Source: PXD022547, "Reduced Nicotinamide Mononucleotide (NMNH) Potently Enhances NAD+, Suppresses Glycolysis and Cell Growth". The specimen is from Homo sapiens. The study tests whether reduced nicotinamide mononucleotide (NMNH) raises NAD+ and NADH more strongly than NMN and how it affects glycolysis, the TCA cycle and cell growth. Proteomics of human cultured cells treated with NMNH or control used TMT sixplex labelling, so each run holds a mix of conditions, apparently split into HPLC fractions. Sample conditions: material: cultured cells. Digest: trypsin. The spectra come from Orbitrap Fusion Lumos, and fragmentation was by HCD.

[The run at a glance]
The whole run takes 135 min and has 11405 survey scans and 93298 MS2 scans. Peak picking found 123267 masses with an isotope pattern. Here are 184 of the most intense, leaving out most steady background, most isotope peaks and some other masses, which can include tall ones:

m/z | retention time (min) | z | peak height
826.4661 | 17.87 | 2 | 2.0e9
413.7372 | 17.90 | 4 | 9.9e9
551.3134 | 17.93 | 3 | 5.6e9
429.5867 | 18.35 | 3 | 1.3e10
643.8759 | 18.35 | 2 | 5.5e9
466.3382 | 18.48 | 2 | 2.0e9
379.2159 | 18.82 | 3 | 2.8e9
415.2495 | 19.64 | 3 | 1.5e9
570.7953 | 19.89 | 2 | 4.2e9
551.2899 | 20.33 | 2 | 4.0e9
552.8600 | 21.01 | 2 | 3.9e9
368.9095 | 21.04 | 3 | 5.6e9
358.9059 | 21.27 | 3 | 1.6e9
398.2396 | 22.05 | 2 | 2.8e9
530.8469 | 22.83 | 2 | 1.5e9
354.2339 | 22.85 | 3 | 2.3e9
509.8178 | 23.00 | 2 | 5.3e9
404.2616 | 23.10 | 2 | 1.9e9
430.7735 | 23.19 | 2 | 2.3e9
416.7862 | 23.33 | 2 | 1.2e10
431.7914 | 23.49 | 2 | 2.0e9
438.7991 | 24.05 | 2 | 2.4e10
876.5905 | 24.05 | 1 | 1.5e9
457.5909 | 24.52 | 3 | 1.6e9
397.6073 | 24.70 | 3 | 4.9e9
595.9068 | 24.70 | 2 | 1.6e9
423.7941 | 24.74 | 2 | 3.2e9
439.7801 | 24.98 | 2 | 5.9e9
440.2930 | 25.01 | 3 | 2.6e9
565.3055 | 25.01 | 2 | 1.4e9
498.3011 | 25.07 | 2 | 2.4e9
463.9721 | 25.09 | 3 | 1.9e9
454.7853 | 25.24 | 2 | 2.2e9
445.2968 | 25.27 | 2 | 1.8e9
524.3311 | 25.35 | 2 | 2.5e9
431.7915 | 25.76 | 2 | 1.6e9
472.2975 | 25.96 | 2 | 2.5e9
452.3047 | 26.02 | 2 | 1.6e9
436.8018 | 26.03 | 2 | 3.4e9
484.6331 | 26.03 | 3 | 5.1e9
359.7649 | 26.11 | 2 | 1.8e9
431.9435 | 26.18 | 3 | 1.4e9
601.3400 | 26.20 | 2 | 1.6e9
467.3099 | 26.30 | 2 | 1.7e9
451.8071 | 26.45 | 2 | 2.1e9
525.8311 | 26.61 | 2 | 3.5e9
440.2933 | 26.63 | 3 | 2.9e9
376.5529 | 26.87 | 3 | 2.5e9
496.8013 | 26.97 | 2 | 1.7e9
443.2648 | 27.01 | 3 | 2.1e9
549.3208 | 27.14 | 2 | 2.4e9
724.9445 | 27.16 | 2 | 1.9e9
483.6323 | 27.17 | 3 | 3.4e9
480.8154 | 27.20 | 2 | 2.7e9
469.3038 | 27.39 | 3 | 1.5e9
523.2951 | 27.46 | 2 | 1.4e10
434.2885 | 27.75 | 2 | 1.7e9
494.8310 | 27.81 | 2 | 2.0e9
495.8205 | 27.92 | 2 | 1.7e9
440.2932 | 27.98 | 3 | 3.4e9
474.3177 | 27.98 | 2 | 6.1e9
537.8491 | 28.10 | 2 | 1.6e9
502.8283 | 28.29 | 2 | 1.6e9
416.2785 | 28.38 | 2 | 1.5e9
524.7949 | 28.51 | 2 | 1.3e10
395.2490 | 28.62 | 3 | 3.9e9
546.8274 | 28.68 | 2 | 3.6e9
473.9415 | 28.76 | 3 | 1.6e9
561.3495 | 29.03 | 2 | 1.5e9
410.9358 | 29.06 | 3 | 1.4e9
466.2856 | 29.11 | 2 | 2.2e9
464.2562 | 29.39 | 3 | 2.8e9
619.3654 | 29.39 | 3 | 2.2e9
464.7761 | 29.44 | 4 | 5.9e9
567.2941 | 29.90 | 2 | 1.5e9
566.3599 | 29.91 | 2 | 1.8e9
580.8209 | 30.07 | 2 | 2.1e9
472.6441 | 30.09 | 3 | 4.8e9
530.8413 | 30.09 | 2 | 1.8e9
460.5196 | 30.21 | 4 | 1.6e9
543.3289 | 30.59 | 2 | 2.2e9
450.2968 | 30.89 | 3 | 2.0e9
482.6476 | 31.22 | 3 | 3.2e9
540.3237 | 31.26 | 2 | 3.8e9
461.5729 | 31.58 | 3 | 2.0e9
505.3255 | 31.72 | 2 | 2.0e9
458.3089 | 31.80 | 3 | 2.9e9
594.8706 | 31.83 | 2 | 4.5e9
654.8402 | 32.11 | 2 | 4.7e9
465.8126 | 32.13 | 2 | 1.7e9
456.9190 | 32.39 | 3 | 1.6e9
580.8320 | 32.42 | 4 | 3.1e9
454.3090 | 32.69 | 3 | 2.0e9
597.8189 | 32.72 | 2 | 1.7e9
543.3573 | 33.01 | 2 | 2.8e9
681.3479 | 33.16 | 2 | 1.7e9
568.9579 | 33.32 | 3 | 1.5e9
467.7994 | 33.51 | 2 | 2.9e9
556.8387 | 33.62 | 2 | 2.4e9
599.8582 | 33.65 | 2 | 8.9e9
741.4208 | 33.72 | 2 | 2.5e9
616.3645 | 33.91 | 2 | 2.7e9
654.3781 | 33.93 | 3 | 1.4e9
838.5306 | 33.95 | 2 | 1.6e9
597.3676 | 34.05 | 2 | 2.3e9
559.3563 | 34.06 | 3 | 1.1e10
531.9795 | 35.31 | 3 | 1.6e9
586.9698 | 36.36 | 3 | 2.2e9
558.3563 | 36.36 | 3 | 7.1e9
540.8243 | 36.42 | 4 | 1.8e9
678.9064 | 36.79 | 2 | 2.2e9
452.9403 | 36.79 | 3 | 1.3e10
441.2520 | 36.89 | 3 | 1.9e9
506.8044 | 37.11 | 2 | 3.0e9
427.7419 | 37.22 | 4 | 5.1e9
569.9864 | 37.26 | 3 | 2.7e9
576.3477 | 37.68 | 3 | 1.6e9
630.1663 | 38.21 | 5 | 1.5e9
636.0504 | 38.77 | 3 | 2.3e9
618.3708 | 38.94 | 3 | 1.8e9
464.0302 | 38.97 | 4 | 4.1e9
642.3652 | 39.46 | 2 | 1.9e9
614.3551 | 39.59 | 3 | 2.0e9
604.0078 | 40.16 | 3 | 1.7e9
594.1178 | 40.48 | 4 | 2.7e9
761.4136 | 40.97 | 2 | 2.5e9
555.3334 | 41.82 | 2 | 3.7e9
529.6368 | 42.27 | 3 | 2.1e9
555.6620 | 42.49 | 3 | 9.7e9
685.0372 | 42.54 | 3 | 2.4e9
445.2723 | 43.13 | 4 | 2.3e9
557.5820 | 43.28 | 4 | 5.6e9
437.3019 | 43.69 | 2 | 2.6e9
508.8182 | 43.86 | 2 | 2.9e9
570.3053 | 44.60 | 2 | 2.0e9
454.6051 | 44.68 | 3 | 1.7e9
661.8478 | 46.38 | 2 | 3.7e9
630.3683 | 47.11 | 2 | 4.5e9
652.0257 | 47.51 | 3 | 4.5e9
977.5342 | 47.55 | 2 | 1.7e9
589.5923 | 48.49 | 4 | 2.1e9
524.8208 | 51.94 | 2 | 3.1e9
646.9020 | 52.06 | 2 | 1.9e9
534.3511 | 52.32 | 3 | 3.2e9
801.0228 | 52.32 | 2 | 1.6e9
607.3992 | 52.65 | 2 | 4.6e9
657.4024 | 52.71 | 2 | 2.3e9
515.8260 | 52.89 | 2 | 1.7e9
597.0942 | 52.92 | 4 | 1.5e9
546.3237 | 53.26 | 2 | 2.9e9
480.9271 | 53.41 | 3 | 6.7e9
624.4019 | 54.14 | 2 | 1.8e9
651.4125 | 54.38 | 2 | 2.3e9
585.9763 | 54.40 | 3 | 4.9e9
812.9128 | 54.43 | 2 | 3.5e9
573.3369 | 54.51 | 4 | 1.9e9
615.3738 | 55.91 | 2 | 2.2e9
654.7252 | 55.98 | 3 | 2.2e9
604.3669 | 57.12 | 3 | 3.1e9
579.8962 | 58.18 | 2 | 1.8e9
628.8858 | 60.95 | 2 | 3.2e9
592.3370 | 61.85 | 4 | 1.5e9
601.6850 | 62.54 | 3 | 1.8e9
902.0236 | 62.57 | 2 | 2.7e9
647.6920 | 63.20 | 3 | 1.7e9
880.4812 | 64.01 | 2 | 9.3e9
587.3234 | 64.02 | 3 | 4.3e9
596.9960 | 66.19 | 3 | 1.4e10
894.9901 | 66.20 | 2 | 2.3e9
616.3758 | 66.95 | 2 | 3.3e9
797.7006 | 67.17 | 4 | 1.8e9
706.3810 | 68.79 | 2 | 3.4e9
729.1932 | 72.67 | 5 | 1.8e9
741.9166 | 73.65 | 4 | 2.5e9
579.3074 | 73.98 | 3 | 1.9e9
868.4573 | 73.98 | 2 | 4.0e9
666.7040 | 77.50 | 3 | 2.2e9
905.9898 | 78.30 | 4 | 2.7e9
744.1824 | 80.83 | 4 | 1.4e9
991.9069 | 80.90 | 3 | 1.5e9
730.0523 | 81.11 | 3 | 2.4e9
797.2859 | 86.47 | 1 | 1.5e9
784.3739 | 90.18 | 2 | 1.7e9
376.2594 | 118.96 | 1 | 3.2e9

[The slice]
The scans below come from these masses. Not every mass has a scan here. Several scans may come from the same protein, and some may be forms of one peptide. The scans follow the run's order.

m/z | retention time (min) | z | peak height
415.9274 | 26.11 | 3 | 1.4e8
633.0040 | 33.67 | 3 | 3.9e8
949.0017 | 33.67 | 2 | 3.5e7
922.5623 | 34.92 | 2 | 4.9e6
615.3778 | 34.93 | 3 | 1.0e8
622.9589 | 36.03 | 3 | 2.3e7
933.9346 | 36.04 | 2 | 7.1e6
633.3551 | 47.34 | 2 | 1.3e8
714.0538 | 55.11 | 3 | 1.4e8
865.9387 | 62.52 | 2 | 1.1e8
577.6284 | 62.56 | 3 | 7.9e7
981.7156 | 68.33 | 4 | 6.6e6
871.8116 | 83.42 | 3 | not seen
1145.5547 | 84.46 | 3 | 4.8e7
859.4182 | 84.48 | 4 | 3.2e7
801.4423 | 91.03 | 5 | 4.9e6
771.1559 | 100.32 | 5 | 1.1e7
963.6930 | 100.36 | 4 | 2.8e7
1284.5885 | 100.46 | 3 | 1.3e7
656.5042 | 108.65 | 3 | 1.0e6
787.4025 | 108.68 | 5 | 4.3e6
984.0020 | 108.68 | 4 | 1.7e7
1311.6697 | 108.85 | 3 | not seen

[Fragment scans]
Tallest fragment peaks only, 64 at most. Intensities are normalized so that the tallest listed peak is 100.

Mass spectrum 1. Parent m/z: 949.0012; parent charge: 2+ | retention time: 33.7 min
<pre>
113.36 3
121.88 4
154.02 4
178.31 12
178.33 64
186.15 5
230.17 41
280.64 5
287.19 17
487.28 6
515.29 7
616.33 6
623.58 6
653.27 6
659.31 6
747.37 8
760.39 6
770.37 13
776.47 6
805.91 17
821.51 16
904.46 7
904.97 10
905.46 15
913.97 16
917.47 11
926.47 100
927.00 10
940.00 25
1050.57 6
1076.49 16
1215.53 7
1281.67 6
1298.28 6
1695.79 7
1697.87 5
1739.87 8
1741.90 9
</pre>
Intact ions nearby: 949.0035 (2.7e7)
Peak assignments: 230.17 tag ion; 287.19 b1; 487.28 a3; 515.29 b3; 616.33 b4; 760.39 b6; 805.91 y14²⁺; 821.51 y5; 940.00 precursor-H2O²⁺; 1050.57 y8; 1076.49 b10; 1281.67 y11
Leading candidate: [TMT6plex]-GPMTGSSGGDR[Dimethyl]GGFK[TMT6plex] (doubtful, 35%)
Protein: TATA-binding protein-associated factor 2N (TAF15, Q92804), if the peptide is right

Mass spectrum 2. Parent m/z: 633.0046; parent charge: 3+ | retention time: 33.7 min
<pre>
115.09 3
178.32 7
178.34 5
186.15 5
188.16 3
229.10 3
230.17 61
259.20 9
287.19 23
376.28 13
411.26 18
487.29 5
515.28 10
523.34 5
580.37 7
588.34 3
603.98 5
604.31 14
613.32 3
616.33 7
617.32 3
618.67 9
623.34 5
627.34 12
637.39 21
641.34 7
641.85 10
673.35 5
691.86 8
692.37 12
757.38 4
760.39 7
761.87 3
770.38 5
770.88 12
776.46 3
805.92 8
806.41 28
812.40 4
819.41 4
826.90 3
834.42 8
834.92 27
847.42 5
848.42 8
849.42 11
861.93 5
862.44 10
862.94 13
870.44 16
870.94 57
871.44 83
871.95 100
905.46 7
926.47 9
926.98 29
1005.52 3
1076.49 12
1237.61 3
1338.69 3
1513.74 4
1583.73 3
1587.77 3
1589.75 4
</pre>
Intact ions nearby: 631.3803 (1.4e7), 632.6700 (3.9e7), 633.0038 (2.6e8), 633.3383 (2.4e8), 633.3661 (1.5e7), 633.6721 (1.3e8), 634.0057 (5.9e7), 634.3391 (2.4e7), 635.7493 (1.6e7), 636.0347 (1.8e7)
Peak assignments: 230.17 tag ion; 259.20 a1; 287.19 b1; 376.28 y1; 411.26 y5²⁺; 487.29 a3; 515.28 b3; 523.34 y2; 580.37 y3; 588.34 a4; 604.31 y10-NH3²⁺; 616.33 b4; 627.34 precursor-NH3³⁺; 637.39 y4; 641.34 y11²⁺; 641.85 y11²⁺ isotope; 673.35 b5; 691.86 y12²⁺; 692.37 y12²⁺ isotope; 757.38 y13²⁺; 760.39 b6; 805.92 y14²⁺; 847.42 b7; 1076.49 b10
Leading candidate: [TMT6plex]-GPMTGSSGGDR[Dimethyl]GGFK[TMT6plex] (fairly confident, 90%)
Protein: TATA-binding protein-associated factor 2N (TAF15, Q92804)

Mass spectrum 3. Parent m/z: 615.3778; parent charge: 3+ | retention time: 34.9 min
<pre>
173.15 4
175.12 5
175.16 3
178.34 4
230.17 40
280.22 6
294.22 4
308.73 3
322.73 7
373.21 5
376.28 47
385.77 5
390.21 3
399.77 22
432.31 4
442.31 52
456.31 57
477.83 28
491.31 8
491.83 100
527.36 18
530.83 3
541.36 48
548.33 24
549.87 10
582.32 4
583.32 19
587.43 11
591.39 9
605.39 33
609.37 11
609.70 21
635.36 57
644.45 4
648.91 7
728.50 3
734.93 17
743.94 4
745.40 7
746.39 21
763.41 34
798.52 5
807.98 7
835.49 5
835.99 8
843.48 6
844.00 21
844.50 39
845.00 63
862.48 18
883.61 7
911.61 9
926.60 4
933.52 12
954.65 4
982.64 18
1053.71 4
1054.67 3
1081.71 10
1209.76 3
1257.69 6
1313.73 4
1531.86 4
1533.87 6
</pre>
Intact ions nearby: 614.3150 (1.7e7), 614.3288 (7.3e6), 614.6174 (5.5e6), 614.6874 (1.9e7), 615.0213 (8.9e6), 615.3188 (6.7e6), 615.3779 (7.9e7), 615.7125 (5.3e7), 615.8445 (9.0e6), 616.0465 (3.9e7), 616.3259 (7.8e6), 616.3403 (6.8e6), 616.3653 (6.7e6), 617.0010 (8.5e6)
Peak assignments: 230.17 tag ion; 294.22 b1²⁺; 322.73 b2²⁺; 373.21 y5-H2O²⁺; 376.28 y1; 399.77 b4²⁺; 456.31 b5²⁺; 491.83 b6²⁺; 541.36 b7²⁺; 548.33 y3; 587.43 b1; 605.39 b8²⁺; 609.37 precursor-H2O³⁺; 609.70 precursor-NH3³⁺; 635.36 y4; 644.45 b2; 648.91 b9²⁺; 734.93 b11²⁺; 745.40 y5-H2O; 746.39 y5-NH3; 763.41 y5; 798.52 b4; 862.48 y6; 883.61 a5; 911.61 b5; 933.52 y7; 954.65 a6; 982.64 b6; 1081.71 b7; 1209.76 b8; 1257.69 y11
Leading candidate: [TMT6plex]-K[TMT6plex]GPGLAVQSGDK[TMT6plex] (confident, 99%)
Protein: RNA-binding protein 14 (RBM14, Q96PK6)

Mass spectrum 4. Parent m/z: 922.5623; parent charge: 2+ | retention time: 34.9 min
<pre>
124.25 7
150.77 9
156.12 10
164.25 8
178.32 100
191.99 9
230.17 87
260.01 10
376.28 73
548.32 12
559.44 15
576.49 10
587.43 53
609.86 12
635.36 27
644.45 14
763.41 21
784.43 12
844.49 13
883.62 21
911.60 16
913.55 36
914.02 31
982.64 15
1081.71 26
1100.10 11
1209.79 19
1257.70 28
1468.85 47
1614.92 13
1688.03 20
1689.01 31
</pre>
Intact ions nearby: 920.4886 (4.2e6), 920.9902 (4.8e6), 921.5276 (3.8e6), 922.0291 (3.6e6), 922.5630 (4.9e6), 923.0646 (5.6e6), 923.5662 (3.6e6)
The same neutral mass as scan 3, at another charge and at about the same time. Recurring here: scan 3's b5, b6, b7, y1, y3, y4, y5 and y11.
Peak assignments: 230.17 tag ion; 376.28 y1; 548.32 y3; 559.44 a1; 587.43 b1; 635.36 y4; 644.45 b2; 763.41 y5; 883.62 a5; 911.60 b5; 913.55 precursor-H2O²⁺; 982.64 b6; 1081.71 b7; 1257.70 y11; 1468.85 b11
Leading candidate: [TMT6plex]-K[TMT6plex]GPGLAVQSGDK[TMT6plex] (confident, 99%)
Protein: RNA-binding protein 14 (RBM14, Q96PK6)

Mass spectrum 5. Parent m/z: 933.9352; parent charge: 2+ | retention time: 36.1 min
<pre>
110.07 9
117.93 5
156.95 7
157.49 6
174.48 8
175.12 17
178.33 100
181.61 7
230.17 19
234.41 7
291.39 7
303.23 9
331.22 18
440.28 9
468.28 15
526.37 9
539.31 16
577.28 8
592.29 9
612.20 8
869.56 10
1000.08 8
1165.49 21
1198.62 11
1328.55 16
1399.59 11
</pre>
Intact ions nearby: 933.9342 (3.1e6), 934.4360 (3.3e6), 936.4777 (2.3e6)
Peak assignments: 110.07 imm(H); 175.12 y1; 230.17 tag ion; 303.23 a1; 331.22 b1; 440.28 a2; 468.28 b2; 539.31 b3; 577.28 y5; 1165.49 y10; 1328.55 y11; 1399.59 y12
Leading candidate: [TMT6plex]-THAYGWESEAAMER (fairly confident, 90%)
Protein: Cysteine desulfurase (NFS1, Q9Y697)

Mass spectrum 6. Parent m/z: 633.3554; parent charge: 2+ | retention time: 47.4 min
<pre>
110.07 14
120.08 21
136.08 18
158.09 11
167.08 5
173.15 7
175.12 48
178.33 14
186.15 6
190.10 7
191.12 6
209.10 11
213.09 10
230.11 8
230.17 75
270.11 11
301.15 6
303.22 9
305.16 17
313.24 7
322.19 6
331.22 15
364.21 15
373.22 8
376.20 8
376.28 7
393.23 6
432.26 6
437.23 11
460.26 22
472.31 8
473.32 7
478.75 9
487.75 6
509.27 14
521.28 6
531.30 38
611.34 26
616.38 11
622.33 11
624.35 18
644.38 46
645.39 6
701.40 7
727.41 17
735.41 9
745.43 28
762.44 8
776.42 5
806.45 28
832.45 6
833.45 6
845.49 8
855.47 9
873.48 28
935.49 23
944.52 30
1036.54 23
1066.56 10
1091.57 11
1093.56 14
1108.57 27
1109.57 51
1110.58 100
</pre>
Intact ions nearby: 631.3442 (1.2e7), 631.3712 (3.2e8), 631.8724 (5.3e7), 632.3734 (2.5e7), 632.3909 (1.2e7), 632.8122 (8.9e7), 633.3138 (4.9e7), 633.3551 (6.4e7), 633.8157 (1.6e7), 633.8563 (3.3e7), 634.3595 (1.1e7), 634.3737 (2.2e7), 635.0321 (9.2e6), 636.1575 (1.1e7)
Peak assignments: 120.08 imm(F); 158.09 y1-NH3; 175.12 y1; 230.11 internal-TQ; 230.17 tag ion; 301.15 internal-TQA; 303.22 a1; 305.16 y2-NH3; 322.19 y2; 331.22 b1; 376.20 y3-NH3; 393.23 y3; 432.26 a2; 460.26 b2; 521.28 y4; 531.30 b3; 622.33 y5; 624.35 precursor-H2O²⁺; 644.38 b4; 727.41 b5-H2O; 735.41 y6; 745.43 b5; 806.45 y7; 855.47 b6-H2O; 873.48 b6; 935.49 y8; 944.52 b7
Leading candidate: [TMT6plex]-TEALTQAFR (confident, 99%)
Protein: RuvB-like 2 (RUVBL2, Q9Y230)

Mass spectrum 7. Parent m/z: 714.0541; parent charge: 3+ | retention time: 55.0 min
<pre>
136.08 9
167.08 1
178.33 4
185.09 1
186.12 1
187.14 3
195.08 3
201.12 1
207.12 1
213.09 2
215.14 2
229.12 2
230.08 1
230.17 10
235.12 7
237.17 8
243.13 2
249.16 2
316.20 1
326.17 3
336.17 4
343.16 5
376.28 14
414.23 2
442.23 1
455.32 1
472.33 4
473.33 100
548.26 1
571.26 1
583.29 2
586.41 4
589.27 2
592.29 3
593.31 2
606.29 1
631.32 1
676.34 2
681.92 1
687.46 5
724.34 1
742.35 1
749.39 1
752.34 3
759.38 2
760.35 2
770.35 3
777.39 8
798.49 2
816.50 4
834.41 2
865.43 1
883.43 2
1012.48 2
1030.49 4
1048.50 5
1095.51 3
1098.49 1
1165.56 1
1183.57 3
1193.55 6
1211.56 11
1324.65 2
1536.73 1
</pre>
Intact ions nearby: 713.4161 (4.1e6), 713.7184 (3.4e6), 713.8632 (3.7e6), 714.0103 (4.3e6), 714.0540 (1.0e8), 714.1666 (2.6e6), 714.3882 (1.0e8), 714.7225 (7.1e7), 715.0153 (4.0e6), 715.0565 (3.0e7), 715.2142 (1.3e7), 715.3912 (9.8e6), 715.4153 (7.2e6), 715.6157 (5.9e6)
Peak assignments: none made
Leading candidate: unidentified

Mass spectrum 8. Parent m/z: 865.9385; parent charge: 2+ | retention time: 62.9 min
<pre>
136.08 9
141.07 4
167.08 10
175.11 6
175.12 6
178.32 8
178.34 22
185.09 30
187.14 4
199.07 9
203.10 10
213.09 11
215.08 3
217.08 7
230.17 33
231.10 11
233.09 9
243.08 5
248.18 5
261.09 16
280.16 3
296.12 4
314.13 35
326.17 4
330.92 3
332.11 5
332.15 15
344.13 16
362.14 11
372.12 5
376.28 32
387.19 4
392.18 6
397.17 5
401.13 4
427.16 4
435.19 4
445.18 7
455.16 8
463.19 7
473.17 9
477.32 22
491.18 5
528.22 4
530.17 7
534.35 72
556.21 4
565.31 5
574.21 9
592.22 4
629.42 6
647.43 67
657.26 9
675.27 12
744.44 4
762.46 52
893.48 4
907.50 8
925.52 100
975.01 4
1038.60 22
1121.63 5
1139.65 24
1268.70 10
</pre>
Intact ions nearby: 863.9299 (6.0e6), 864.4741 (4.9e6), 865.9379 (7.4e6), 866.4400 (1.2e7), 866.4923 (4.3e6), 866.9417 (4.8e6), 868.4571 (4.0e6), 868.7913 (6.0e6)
Peak assignments: 136.08 imm(Y); 175.11 a2; 185.09 b2-H2O; 203.10 b2; 213.09 internal-TE-H2O; 230.17 tag ion; 231.10 internal-TE; 233.09 internal-EM-CO; 243.08 internal-EM-H2O; 261.09 internal-EM; 314.13 b3-H2O; 332.15 b3; 344.13 internal-TEM-H2O; 362.14 internal-TEM; 376.28 y1; 387.19 internal-DLGT; 435.19 a4; 445.18 b4-H2O; 463.19 b4; 477.32 y2; 491.18 internal-TEME; 534.35 y3; 574.21 b5-H2O; 629.42 y4-H2O; 647.43 y4; 675.27 b6-H2O; 744.44 y5-H2O; 762.46 y5; 925.52 y6; 1038.60 y7; 1121.63 y8-H2O; 1139.65 y8; 1268.70 y9
Leading candidate: TTEMETIYDLGTK[TMT6plex] (confident, 99%)
Protein: RuvB-like 2 (RUVBL2, Q9Y230)

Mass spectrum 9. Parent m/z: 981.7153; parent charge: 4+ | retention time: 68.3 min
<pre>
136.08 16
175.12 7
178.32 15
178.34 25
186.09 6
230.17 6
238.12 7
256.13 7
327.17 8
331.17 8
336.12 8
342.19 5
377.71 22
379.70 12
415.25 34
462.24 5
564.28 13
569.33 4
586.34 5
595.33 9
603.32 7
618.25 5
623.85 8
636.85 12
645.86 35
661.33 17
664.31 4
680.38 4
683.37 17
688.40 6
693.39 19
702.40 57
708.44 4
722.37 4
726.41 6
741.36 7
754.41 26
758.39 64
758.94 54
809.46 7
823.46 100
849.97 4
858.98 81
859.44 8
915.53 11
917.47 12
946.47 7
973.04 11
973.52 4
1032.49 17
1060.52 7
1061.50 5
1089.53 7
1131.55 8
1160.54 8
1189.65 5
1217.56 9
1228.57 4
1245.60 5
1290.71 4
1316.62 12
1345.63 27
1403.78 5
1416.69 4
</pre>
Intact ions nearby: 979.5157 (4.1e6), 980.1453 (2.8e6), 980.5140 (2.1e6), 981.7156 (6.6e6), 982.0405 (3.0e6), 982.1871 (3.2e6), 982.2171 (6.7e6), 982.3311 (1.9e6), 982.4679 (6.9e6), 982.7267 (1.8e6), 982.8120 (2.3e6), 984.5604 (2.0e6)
Peak assignments: 136.08 imm(Y); 175.12 y1; 186.09 internal-GAG; 230.17 tag ion; 238.12 internal-PSA-H2O; 256.13 internal-PSA; 327.17 internal-PSAA; 331.17 y5²⁺; 336.12 internal-YDG; 379.70 y6²⁺; 415.25 b2; 564.28 y4; 569.33 b4; 603.32 internal-PSAAYL; 618.25 internal-PGNAYD; 661.33 y5; 683.37 b5; 726.41 a6; 741.36 y6-NH3; 754.41 b6; 758.39 y6; 859.44 y7; 917.47 b7; 946.47 y8; 1032.49 b8; 1060.52 y9; 1089.53 b9; 1131.55 y10; 1160.54 b10; 1217.56 b11; 1228.57 y11-NH3; 1245.60 y11; 1316.62 y12; 1345.63 b12
Leading candidate: [TMT6plex]-GQPGNAYDGAGQPSAAYLSMSQGAVANANSTPPPYER (confident, 99%)
Protein: RNA-binding protein 14 (RBM14, Q96PK6)

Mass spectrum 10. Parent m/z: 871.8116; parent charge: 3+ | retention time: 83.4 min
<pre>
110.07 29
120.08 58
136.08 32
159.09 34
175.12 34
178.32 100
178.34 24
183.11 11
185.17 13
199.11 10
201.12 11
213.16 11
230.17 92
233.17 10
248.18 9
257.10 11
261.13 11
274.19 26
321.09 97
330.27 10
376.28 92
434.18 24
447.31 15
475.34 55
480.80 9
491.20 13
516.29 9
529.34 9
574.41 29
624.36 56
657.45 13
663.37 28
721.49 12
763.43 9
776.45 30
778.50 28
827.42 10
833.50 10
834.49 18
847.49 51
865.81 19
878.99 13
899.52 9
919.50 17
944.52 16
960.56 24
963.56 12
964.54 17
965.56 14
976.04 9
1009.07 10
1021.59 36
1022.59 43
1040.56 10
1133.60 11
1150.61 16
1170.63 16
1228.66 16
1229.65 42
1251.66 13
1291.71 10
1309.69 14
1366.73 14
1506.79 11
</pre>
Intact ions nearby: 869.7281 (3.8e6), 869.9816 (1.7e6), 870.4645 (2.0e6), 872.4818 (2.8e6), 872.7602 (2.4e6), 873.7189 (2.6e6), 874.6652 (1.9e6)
Peak assignments: 120.08 imm(F); 175.12 y1; 230.17 tag ion; 274.19 y2; 480.80 y6²⁺; 516.29 b3; 624.36 y9²⁺; 663.37 b4; 776.45 b5; 827.42 y13²⁺; 847.49 b6; 865.81 precursor-H2O³⁺; 919.50 y15²⁺; 960.56 b7; 976.04 y16²⁺; 1040.56 y17-H2O²⁺; 1133.60 y19-NH3²⁺; 1170.63 b18²⁺; 1366.73 b11; 1506.79 y12
Leading candidate: [TMT6plex]-TQGFLALFSGDTGEIK[TMT6plex]SEVR (confident, 99%)
Protein: RuvB-like 2 (RUVBL2, Q9Y230)

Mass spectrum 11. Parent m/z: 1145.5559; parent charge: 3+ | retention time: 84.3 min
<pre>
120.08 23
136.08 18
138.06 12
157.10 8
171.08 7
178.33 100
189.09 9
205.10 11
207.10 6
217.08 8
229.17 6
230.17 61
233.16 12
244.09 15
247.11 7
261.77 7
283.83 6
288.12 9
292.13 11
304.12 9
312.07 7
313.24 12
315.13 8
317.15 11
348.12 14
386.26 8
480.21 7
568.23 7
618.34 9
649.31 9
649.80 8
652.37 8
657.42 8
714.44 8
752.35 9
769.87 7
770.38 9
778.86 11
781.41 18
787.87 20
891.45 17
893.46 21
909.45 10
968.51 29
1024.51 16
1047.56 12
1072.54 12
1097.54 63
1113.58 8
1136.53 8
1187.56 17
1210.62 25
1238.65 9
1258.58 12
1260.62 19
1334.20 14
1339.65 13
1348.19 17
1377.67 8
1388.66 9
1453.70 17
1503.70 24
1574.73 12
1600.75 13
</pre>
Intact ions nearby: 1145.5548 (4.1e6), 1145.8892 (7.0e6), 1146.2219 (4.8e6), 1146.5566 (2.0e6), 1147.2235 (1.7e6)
Peak assignments: 120.08 imm(F); 136.08 imm(Y); 171.08 b2-H2O; 189.09 b2; 207.10 y2; 217.08 internal-DT; 230.17 tag ion; 244.09 internal-QD; 288.12 internal-GET; 292.13 internal-QY; 304.12 y3-H2O; 317.15 b3; 348.12 internal-TMD; 480.21 b4; 652.37 internal-YMK[TMT6plex]; 752.35 b10²⁺; 778.86 b11-H2O²⁺; 781.41 internal-YMK[TMT6plex]E; 787.87 b11²⁺; 968.51 b6; 1097.54 b7; 1210.62 y9; 1260.62 b8; 1339.65 y10; 1348.19 b18²⁺; 1388.66 b9; 1453.70 y11; 1503.70 b10; 1574.73 b11; 1600.75 y12
Leading candidate: STQYMK[TMT6plex]EYQDAFLFNELK[TMT6plex]GETMDTS (confident, 99%)
Protein: RuvB-like 2 (RUVBL2, Q9Y230)

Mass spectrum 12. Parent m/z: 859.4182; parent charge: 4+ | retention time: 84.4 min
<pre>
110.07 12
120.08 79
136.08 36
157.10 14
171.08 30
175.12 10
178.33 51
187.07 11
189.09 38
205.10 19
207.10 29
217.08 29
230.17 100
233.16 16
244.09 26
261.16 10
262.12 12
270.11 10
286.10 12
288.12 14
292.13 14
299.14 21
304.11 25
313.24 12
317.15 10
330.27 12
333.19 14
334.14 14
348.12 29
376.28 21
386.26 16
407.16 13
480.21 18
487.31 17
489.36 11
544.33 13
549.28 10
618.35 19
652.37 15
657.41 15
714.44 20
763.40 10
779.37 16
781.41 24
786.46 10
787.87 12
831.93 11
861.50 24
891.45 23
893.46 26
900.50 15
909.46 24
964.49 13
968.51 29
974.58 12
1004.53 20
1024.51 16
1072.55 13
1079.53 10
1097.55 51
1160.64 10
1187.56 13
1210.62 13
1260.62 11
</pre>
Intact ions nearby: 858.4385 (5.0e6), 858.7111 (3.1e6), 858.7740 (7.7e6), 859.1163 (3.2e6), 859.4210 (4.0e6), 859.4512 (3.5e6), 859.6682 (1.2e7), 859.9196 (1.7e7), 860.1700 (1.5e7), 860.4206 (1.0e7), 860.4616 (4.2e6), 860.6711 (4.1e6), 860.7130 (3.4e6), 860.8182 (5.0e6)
Same neutral mass as scan 11, at another charge and at about the same time. The peaks in common include scan 11's b3, b4, b6, b7, b8, b11²⁺, y2 and y9.
Peak assignments: 120.08 imm(F); 136.08 imm(Y); 171.08 b2-H2O; 189.09 b2; 207.10 y2; 230.17 tag ion; 270.11 internal-GET-H2O; 288.12 internal-GET; 299.14 b3-H2O; 304.11 y3-H2O; 317.15 b3; 334.14 internal-DAF; 348.12 internal-TMD; 407.16 internal-YQD; 480.21 b4; 544.33 internal-K[TMT6plex]GE; 549.28 b7²⁺; 618.35 internal-MK[TMT6plex]E; 652.37 internal-YMK[TMT6plex]; 657.41 internal-ELK[TMT6plex]G; 714.44 internal-NELK[TMT6plex]; 779.37 b11-NH3²⁺; 781.41 internal-YMK[TMT6plex]E; 787.87 b11²⁺; 968.51 b6; 1079.53 b7-H2O; 1097.55 b7; 1210.62 y9; 1260.62 b8
Leading candidate: STQYMK[TMT6plex]EYQDAFLFNELK[TMT6plex]GETMDTS (fairly confident, 90%)
Protein: RuvB-like 2 (RUVBL2, Q9Y230)

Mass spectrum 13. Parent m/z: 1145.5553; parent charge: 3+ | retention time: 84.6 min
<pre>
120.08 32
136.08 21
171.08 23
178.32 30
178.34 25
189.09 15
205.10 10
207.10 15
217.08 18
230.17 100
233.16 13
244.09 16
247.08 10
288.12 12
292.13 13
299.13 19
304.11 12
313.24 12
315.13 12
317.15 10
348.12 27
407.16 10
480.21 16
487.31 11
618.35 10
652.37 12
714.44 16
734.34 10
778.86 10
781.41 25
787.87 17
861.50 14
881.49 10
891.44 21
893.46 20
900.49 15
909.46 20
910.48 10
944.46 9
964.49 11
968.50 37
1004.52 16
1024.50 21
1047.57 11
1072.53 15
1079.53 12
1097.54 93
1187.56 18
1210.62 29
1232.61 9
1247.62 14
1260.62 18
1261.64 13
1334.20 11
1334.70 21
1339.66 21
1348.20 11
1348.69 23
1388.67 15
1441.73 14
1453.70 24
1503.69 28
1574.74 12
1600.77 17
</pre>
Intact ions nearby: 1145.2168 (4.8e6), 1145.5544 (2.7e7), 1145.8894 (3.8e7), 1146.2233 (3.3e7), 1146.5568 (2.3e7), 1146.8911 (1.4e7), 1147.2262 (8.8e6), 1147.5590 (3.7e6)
Same neutral mass as scan 12, in a different charge state and at about the same time. Recurring here: that scan's b3, b4, b6, b7, b8, b11²⁺, y2 and y9.
Peak assignments: 120.08 imm(F); 136.08 imm(Y); 171.08 b2-H2O; 189.09 b2; 207.10 y2; 217.08 internal-DT; 230.17 tag ion; 244.09 internal-QD; 247.08 internal-MD; 288.12 internal-GET; 292.13 internal-QY; 299.13 b3-H2O; 304.11 y3-H2O; 315.13 internal-QDA; 317.15 b3; 348.12 internal-TMD; 407.16 internal-YQD; 480.21 b4; 487.31 internal-K[TMT6plex]E; 618.35 internal-MK[TMT6plex]E; 652.37 internal-YMK[TMT6plex]; 714.44 internal-NELK[TMT6plex]; 778.86 b11-H2O²⁺; 781.41 internal-YMK[TMT6plex]E; 787.87 b11²⁺; 968.50 b6; 1079.53 b7-H2O; 1097.54 b7; 1210.62 y9; 1260.62 b8; 1339.66 y10; 1348.20 b18²⁺; 1348.69 b18²⁺ isotope; 1388.67 b9; 1453.70 y11; 1503.69 b10; 1574.74 b11; 1600.77 y12
Leading candidate: STQYMK[TMT6plex]EYQDAFLFNELK[TMT6plex]GETMDTS (confident, 99%)
Protein: RuvB-like 2 (RUVBL2, Q9Y230)

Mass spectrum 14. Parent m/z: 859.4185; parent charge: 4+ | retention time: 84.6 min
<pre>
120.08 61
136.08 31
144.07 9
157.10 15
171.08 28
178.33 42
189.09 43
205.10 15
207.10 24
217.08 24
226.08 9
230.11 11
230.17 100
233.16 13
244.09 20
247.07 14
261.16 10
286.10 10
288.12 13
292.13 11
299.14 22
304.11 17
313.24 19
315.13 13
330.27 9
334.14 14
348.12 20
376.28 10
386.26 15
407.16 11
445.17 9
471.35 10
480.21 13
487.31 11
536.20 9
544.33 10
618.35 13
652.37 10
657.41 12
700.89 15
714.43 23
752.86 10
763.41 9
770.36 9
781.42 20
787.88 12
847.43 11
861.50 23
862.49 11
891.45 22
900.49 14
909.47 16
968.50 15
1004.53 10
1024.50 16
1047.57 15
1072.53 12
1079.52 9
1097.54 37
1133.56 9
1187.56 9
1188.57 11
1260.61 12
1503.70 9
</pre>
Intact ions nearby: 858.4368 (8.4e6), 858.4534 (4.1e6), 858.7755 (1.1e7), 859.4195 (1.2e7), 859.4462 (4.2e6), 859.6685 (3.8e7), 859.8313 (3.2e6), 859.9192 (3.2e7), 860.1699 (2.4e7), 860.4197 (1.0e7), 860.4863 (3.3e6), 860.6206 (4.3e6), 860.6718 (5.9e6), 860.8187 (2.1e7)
The same neutral mass as scan 13, at another charge and at about the same time. Shared peaks include scan 13's b2, b4, b6, b7, b8, b10, b11²⁺ and y2.
Peak assignments: 120.08 imm(F); 136.08 imm(Y); 171.08 b2-H2O; 189.09 b2; 207.10 y2; 230.17 tag ion; 288.12 internal-GET; 299.14 b3-H2O; 304.11 y3-H2O; 315.13 internal-QDA; 334.14 internal-DAF; 348.12 internal-TMD; 407.16 internal-YQD; 480.21 b4; 536.20 y5-H2O; 544.33 internal-K[TMT6plex]GE; 618.35 internal-MK[TMT6plex]E; 652.37 internal-YMK[TMT6plex]; 657.41 internal-ELK[TMT6plex]G; 714.43 internal-NELK[TMT6plex]; 787.88 b11²⁺; 968.50 b6; 1097.54 b7; 1260.61 b8; 1503.70 b10
Leading candidate: STQYMK[TMT6plex]EYQDAFLFNELK[TMT6plex]GETMDTS (fairly confident, 90%)
Protein: RuvB-like 2 (RUVBL2, Q9Y230)

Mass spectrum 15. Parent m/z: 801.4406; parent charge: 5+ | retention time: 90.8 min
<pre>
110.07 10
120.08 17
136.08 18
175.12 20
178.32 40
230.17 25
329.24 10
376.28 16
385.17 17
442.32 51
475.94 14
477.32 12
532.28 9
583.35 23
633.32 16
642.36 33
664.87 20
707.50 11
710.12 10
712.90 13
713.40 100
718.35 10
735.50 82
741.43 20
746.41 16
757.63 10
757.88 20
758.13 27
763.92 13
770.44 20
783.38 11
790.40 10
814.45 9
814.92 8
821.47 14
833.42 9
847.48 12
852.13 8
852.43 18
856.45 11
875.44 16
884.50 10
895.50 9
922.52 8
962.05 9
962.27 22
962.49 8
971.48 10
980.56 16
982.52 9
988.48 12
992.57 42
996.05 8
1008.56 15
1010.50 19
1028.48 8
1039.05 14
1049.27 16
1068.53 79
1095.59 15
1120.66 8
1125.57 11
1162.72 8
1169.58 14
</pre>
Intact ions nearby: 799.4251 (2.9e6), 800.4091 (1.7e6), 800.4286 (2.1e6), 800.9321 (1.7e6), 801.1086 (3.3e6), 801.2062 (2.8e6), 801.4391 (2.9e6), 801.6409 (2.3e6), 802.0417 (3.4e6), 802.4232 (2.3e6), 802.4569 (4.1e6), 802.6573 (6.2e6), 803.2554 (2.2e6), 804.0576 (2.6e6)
Peak assignments: 110.07 imm(H); 136.08 imm(Y); 230.17 tag ion; 376.28 y1; 475.94 y8³⁺; 477.32 y2; 583.35 y6²⁺; 664.87 y7²⁺; 713.40 y8²⁺; 763.92 y9²⁺; 770.44 y16³⁺; 790.40 b15²⁺; 814.45 y10²⁺; 922.52 y20³⁺; 982.52 b18²⁺; 992.57 y22³⁺; 1028.48 b10; 1039.05 b19²⁺; 1049.27 y24³⁺; 1095.59 b20²⁺
Leading candidate: GTSYQSPHGIPIDLLDRLLIVSTTPYSEK[TMT6plex]DTK[TMT6plex] (fairly confident, 90%)
Protein: RuvB-like 2 (RUVBL2, Q9Y230)

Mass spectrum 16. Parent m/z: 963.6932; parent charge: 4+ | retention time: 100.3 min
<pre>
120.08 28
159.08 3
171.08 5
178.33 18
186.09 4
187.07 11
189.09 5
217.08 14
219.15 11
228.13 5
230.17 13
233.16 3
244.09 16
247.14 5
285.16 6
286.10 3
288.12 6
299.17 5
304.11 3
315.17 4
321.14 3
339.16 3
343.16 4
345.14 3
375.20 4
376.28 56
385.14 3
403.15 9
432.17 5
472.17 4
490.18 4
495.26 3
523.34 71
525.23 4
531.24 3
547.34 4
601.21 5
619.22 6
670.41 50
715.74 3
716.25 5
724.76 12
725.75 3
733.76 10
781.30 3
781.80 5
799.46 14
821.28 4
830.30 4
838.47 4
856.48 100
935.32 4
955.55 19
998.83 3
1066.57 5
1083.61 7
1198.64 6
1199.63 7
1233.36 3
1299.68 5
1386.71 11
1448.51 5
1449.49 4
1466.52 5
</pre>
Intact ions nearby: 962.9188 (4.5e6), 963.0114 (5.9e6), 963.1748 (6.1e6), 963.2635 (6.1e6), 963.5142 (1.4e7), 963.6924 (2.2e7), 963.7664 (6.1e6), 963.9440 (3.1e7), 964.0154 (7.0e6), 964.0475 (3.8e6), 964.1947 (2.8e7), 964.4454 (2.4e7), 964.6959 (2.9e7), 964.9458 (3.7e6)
Peak assignments: 120.08 imm(F); 159.08 internal-DA-CO; 186.09 internal-QG; 187.07 internal-DA; 189.09 a2; 217.08 b2; 219.15 internal-FV-CO; 228.13 internal-VQ; 230.17 tag ion; 244.09 internal-DQ; 247.14 internal-FV; 285.16 internal-VQG; 286.10 internal-SES-H2O; 288.12 b3; 299.17 internal-QGL; 304.11 internal-SES; 343.16 internal-DQV; 345.14 internal-TDQ; 375.20 internal-FVQ; 376.28 y1; 385.14 b4-H2O; 403.15 b4; 432.17 internal-STDQ; 472.17 b5-H2O; 490.18 b5; 523.34 y2; 601.21 b6-H2O; 619.22 b6; 670.41 y3; 799.46 y4; 821.28 b8; 838.47 y5-H2O; 856.48 y5; 935.32 b9; 955.55 y6; 1066.57 y7-NH3; 1083.61 y7; 1198.64 y8; 1299.68 y9; 1386.71 y10; 1448.51 b14-H2O; 1449.49 b14-NH3; 1466.52 b14
Leading candidate: TDADSESDNSDNNTIFVQGLGEGVSTDQVGEFFK[TMT6plex] (confident, 99%)
Protein: TATA-binding protein-associated factor 2N (TAF15, Q92804)

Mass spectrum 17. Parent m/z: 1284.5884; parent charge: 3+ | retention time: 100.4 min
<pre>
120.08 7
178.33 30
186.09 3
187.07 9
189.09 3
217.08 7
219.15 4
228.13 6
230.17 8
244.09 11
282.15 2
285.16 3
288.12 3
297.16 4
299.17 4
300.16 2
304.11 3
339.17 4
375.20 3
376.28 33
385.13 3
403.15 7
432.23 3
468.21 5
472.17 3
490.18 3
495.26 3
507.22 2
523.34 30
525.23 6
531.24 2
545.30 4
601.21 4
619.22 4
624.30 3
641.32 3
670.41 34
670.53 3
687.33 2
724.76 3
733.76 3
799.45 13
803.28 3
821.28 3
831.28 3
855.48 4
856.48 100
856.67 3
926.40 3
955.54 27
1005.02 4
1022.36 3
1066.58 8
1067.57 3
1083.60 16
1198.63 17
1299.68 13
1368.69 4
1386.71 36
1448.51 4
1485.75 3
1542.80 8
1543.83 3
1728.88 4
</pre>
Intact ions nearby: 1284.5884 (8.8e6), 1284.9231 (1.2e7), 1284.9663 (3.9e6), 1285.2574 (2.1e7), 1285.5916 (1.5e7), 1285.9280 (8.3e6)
The same neutral mass as scan 16, in a different charge state and at about the same time. Shared peaks include scan 16's y3, y4, y5, y6, y7, y8, y9 and y10.
Peak assignments: 120.08 imm(F); 186.09 internal-QG; 187.07 internal-DA; 189.09 a2; 217.08 b2; 228.13 internal-VQ; 230.17 tag ion; 244.09 internal-DQ; 282.15 internal-LGE-H2O; 285.16 internal-VQG; 288.12 b3; 299.17 internal-QGL; 300.16 internal-LGE; 304.11 internal-SES; 375.20 internal-FVQ; 376.28 y1; 403.15 b4; 472.17 b5-H2O; 490.18 b5; 523.34 y2; 601.21 b6-H2O; 619.22 b6; 670.41 y3; 799.45 y4; 821.28 b8; 856.48 y5; 955.54 y6; 1022.36 b10; 1066.58 y7-NH3; 1083.60 y7; 1198.63 y8; 1299.68 y9; 1368.69 y10-H2O; 1386.71 y10; 1448.51 b14-H2O; 1542.80 y12
Leading candidate: TDADSESDNSDNNTIFVQGLGEGVSTDQVGEFFK[TMT6plex] (confident, 99%)
Protein: TATA-binding protein-associated factor 2N (TAF15, Q92804)

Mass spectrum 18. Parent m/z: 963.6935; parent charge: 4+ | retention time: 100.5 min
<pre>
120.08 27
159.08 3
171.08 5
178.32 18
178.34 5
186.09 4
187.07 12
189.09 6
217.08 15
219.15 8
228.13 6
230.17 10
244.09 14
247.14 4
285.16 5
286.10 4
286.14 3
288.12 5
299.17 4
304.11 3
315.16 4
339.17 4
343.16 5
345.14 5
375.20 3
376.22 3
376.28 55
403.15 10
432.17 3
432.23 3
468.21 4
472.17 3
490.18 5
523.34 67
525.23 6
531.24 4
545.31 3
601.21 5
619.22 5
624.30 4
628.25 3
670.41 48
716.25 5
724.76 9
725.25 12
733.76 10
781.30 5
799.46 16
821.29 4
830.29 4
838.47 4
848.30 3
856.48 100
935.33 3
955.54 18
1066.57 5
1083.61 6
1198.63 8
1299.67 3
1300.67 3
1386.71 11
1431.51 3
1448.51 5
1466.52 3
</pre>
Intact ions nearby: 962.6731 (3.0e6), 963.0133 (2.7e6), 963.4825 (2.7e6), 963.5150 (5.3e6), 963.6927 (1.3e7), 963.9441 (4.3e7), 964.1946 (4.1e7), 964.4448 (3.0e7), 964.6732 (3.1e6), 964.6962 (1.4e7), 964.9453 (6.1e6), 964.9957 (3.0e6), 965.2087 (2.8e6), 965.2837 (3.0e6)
Same precursor as scan 16 and at about the same time. Shared peaks include that scan's y3, y4, y5, y6, y7, y8, y9 and y10.
Peak assignments: 120.08 imm(F); 159.08 internal-DA-CO; 186.09 internal-QG; 187.07 internal-DA; 189.09 a2; 217.08 b2; 219.15 internal-FV-CO; 228.13 internal-VQ; 230.17 tag ion; 244.09 internal-DQ; 247.14 internal-FV; 285.16 internal-VQG; 286.10 internal-SES-H2O; 288.12 b3; 299.17 internal-QGL; 304.11 internal-SES; 343.16 internal-DQV; 345.14 internal-TDQ; 375.20 internal-FVQ; 376.28 y1; 403.15 b4; 432.23 internal-FVQG; 472.17 b5-H2O; 490.18 b5; 523.34 y2; 601.21 b6-H2O; 619.22 b6; 670.41 y3; 799.46 y4; 821.29 b8; 838.47 y5-H2O; 856.48 y5; 935.33 b9; 955.54 y6; 1066.57 y7-NH3; 1083.61 y7; 1198.63 y8; 1299.67 y9; 1300.67 y9 isotope; 1386.71 y10; 1448.51 b14-H2O; 1466.52 b14
Leading candidate: TDADSESDNSDNNTIFVQGLGEGVSTDQVGEFFK[TMT6plex] (confident, 99%)
Protein: TATA-binding protein-associated factor 2N (TAF15, Q92804)

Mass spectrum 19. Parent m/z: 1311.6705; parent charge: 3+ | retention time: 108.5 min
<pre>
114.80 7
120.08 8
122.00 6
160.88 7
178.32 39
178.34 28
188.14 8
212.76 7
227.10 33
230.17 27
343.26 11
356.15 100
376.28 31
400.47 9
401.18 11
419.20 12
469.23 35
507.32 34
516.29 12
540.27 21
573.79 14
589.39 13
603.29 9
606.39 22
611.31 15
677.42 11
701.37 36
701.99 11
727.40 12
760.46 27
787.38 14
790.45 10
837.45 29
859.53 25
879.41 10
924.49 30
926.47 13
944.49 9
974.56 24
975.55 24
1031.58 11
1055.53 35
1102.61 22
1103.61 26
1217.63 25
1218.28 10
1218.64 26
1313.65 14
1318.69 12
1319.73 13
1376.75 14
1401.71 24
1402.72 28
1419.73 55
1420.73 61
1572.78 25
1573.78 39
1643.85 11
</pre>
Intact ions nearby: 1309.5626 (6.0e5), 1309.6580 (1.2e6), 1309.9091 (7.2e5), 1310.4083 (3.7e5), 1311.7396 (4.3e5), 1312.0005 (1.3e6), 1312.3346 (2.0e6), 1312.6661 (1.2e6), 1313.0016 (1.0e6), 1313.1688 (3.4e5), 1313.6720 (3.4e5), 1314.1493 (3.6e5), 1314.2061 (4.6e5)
Peak assignments: 120.08 imm(F); 227.10 internal-PE; 230.17 tag ion; 343.26 b1; 356.15 internal-PEE; 376.28 y1; 419.20 internal-PYGT; 469.23 internal-PEEL; 507.32 y2; 540.27 internal-PEELA; 589.39 b3; 606.39 y3; 677.42 y4; 760.46 b5; 837.45 y5; 859.53 b6; 924.49 y6; 974.56 b7; 1031.58 b8; 1055.53 y7; 1102.61 b9; 1103.61 b9 isotope; 1217.63 b10; 1218.64 b10 isotope; 1318.69 b11; 1401.71 b12-H2O; 1402.72 b12-NH3; 1419.73 b12; 1420.73 b12 isotope; 1572.78 y12; 1573.78 y12 isotope
Leading candidate: [TMT6plex]-IFVGNVDGADTTPEELAALFAPYGTVMSC[Carbamidomethyl]AVMK[TMT6plex] (confident, 99%)
Protein: RNA-binding protein 14 (RBM14, Q96PK6)

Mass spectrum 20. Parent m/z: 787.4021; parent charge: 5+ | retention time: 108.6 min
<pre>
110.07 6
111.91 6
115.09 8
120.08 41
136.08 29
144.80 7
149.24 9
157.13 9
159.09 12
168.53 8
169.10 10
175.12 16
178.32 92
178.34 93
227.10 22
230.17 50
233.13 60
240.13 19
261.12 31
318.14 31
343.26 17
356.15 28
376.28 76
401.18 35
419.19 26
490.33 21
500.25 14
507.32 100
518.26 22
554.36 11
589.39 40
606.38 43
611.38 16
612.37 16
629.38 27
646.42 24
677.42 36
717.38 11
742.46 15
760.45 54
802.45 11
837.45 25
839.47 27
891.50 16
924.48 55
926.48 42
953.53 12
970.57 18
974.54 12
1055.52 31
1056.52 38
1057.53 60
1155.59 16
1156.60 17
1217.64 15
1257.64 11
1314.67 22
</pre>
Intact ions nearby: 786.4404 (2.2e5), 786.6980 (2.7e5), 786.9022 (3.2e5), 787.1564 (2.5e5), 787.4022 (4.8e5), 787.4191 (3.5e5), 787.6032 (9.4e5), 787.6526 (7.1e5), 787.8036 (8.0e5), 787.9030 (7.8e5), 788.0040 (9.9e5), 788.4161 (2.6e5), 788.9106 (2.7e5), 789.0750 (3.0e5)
Same neutral mass as scan 19, in a different charge state and at about the same time. The peaks in common include that scan's b10, y1, y2, y3, y4, y5, y6 and y7.
Peak assignments: 120.08 imm(F); 136.08 imm(Y); 230.17 tag ion; 318.14 internal-PYG; 343.26 b1; 356.15 internal-PEE; 376.28 y1; 419.19 internal-PYGT; 490.33 b2; 507.32 y2; 518.26 internal-PYGTV; 589.39 b3; 606.38 y3; 646.42 b4; 677.42 y4; 760.45 b5; 837.45 y5; 924.48 y6; 974.54 b7; 1055.52 y7; 1056.52 y7 isotope; 1217.64 b10; 1257.64 y21²⁺
Leading candidate: [TMT6plex]-IFVGNVDGADTTPEELAALFAPYGTVMSC[Carbamidomethyl]AVMK[TMT6plex] (fairly confident, 90%)
Protein: RNA-binding protein 14 (RBM14, Q96PK6)

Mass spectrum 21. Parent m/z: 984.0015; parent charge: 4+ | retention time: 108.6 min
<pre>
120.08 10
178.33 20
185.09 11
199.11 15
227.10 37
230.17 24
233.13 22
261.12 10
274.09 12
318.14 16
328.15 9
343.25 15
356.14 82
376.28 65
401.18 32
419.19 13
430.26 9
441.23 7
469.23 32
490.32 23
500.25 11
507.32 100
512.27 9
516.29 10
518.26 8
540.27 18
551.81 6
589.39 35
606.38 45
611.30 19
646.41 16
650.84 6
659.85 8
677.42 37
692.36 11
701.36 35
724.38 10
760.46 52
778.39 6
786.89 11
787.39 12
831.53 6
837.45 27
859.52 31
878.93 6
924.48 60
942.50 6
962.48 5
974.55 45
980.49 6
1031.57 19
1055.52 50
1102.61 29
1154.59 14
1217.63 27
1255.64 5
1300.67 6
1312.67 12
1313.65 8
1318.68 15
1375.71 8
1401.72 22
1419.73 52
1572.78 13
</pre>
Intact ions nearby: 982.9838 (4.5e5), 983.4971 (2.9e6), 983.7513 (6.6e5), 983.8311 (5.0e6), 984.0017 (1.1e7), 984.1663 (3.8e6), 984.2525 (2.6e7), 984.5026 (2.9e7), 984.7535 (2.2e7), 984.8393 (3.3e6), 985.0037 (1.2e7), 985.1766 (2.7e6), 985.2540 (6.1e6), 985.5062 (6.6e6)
The same neutral mass as scan 20, at another charge and at about the same time. The peaks in common include scan 20's b10, y1, y2, y3, y4, y5, y6 and y7.
Peak assignments: 120.08 imm(F); 199.11 internal-TP; 227.10 internal-PE; 230.17 tag ion; 233.13 internal-PY-CO; 261.12 internal-PY; 318.14 internal-PYG; 328.15 internal-TPE; 343.25 b1; 356.14 internal-PEE; 376.28 y1; 419.19 internal-PYGT; 469.23 internal-PEEL; 490.32 b2; 507.32 y2; 518.26 internal-PYGTV; 540.27 internal-PEELA; 589.39 b3; 606.38 y3; 611.30 internal-PEELAA; 646.41 b4; 677.42 y4; 760.46 b5; 786.89 y12²⁺; 787.39 y12²⁺ isotope; 831.53 a6; 837.45 y5; 859.52 b6; 924.48 y6; 974.55 b7; 1031.57 b8; 1055.52 y7; 1102.61 b9; 1154.59 y8; 1217.63 b10; 1255.64 y9; 1300.67 b11-H2O; 1312.67 y10; 1318.68 b11; 1401.72 b12-H2O; 1419.73 b12; 1572.78 y12
Leading candidate: [TMT6plex]-IFVGNVDGADTTPEELAALFAPYGTVMSC[Carbamidomethyl]AVMK[TMT6plex] (confident, 99%)
Protein: RNA-binding protein 14 (RBM14, Q96PK6)

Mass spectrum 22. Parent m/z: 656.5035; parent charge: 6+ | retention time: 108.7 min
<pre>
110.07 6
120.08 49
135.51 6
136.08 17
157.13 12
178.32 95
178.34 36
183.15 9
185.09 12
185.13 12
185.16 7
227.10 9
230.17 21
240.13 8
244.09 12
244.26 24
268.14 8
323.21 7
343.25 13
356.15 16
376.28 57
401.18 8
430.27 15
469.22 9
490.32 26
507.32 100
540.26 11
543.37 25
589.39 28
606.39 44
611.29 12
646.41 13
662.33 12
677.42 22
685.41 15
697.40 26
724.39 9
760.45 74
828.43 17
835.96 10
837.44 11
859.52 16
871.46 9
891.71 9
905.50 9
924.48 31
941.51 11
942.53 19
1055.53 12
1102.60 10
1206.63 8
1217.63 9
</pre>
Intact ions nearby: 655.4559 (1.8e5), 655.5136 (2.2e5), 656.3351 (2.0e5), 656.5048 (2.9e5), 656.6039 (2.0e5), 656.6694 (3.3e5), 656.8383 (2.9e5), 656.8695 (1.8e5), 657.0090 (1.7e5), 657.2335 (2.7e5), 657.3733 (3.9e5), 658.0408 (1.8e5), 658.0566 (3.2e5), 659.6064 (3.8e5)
Peak assignments: 120.08 imm(F); 136.08 imm(Y); 157.13 internal-LA-CO; 185.13 internal-LA; 227.10 internal-PE; 230.17 tag ion; 244.09 internal-DGA; 343.25 b1; 356.15 internal-PEE; 376.28 y1; 490.32 b2; 507.32 y2; 589.39 b3; 606.39 y3; 646.41 b4; 677.42 y4; 760.45 b5; 837.44 y5; 859.52 b6; 924.48 y6; 1055.53 y7; 1102.60 b9; 1217.63 b10
Leading candidate: [TMT6plex]-IFVGNVDGADTTPEELAALFAPYGTVMSC[Carbamidomethyl]AVMK[TMT6plex] with an M+1 precursor (fairly confident, 90%)
Protein: RNA-binding protein 14 (RBM14, Q96PK6)

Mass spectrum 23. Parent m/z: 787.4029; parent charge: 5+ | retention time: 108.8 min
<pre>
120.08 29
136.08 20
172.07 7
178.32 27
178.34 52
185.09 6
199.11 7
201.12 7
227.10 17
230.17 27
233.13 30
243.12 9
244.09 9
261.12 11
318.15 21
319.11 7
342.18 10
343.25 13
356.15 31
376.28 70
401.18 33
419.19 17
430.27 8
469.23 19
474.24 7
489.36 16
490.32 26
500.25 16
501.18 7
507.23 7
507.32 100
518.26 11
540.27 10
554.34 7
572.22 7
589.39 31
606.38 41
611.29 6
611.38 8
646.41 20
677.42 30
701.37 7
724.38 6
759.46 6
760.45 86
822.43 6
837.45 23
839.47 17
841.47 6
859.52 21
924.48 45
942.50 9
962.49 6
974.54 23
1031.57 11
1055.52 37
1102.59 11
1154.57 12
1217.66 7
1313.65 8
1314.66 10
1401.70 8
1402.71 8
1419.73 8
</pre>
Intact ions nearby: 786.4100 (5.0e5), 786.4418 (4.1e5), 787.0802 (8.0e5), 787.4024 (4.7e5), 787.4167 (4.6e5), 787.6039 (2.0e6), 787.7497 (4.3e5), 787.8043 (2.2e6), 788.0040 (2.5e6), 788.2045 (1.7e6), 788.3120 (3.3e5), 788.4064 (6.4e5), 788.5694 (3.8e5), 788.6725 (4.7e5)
Same neutral mass as scan 21, in a different charge state and at about the same time. Shared peaks include scan 21's b12, y1, y2, y3, y4, y5, y6 and y7.
Peak assignments: 120.08 imm(F); 136.08 imm(Y); 172.07 internal-GN; 199.11 internal-TP; 201.12 internal-TV; 227.10 internal-PE; 230.17 tag ion; 233.13 internal-PY-CO; 244.09 internal-DGA; 261.12 internal-PY; 318.15 internal-PYG; 319.11 internal-SC[Carbamidomethyl]A; 343.25 b1; 356.15 internal-PEE; 376.28 y1; 419.19 internal-PYGT; 469.23 internal-PEEL; 490.32 b2; 507.32 y2; 518.26 internal-PYGTV; 540.27 internal-PEELA; 589.39 b3; 606.38 y3; 646.41 b4; 677.42 y4; 760.45 b5; 837.45 y5; 859.52 b6; 924.48 y6; 974.54 b7; 1031.57 b8; 1055.52 y7; 1401.70 b12-H2O; 1402.71 b12-NH3; 1419.73 b12
Leading candidate: [TMT6plex]-IFVGNVDGADTTPEELAALFAPYGTVMSC[Carbamidomethyl]AVMK[TMT6plex] (confident, 99%)
Protein: RNA-binding protein 14 (RBM14, Q96PK6)

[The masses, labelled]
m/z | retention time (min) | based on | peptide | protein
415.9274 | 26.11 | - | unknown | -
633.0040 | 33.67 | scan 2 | [TMT6plex]-GPMTGSSGGDR[Dimethyl]GGFK[TMT6plex] | TAF15
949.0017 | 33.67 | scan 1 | [TMT6plex]-GPMTGSSGGDR[Dimethyl]GGFK[TMT6plex] (only a guess) | TAF15, if the peptide is right
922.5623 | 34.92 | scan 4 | [TMT6plex]-K[TMT6plex]GPGLAVQSGDK[TMT6plex] | RBM14
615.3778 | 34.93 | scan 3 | [TMT6plex]-K[TMT6plex]GPGLAVQSGDK[TMT6plex] | RBM14
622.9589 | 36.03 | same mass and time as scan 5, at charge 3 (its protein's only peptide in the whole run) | [TMT6plex]-THAYGWESEAAMER | NFS1 (rests on one peptide)
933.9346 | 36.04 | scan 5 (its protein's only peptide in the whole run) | [TMT6plex]-THAYGWESEAAMER | NFS1 (rests on one peptide)
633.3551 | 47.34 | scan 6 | [TMT6plex]-TEALTQAFR | RUVBL2
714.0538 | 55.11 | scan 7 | unknown | -
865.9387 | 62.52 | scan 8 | TTEMETIYDLGTK[TMT6plex] | RUVBL2
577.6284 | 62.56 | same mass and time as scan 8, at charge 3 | TTEMETIYDLGTK[TMT6plex] | RUVBL2
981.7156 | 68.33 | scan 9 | [TMT6plex]-GQPGNAYDGAGQPSAAYLSMSQGAVANANSTPPPYER | RBM14
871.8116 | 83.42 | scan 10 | [TMT6plex]-TQGFLALFSGDTGEIK[TMT6plex]SEVR | RUVBL2
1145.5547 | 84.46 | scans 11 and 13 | STQYMK[TMT6plex]EYQDAFLFNELK[TMT6plex]GETMDTS | RUVBL2
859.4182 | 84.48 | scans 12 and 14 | STQYMK[TMT6plex]EYQDAFLFNELK[TMT6plex]GETMDTS | RUVBL2
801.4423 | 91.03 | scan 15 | GTSYQSPHGIPIDLLDRLLIVSTTPYSEK[TMT6plex]DTK[TMT6plex] | RUVBL2
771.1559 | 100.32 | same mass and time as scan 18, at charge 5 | TDADSESDNSDNNTIFVQGLGEGVSTDQVGEFFK[TMT6plex] | TAF15
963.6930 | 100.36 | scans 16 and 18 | TDADSESDNSDNNTIFVQGLGEGVSTDQVGEFFK[TMT6plex] | TAF15
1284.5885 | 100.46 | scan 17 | TDADSESDNSDNNTIFVQGLGEGVSTDQVGEFFK[TMT6plex] | TAF15
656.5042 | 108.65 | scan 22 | [TMT6plex]-IFVGNVDGADTTPEELAALFAPYGTVMSC[Carbamidomethyl]AVMK[TMT6plex] with an M+1 precursor | RBM14
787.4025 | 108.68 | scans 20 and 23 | [TMT6plex]-IFVGNVDGADTTPEELAALFAPYGTVMSC[Carbamidomethyl]AVMK[TMT6plex] | RBM14
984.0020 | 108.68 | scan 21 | [TMT6plex]-IFVGNVDGADTTPEELAALFAPYGTVMSC[Carbamidomethyl]AVMK[TMT6plex] | RBM14
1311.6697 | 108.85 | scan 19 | [TMT6plex]-IFVGNVDGADTTPEELAALFAPYGTVMSC[Carbamidomethyl]AVMK[TMT6plex] | RBM14

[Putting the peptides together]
- Scans 2, 16, 17 and 18: 2 peptides of TATA-binding protein-associated factor 2N (TAF15, Q92804). These scans cover residues 196-210 and 222-255 of its 592 residues. Scan 1 may belong here too.
- Scans 3, 4, 9, 19, 20, 21, 22 and 23: 3 peptides of RNA-binding protein 14 (RBM14, Q96PK6). These scans cover residues 3-35, 153-164 and 542-578 of its 669 residues.
- Scans 6, 8, 10, 11, 12, 13, 14 and 15: 5 peptides of RuvB-like 2 (RUVBL2, Q9Y230). These scans cover residues 116-124, 165-177, 254-273, 337-368 and 439-463 of its 463 residues.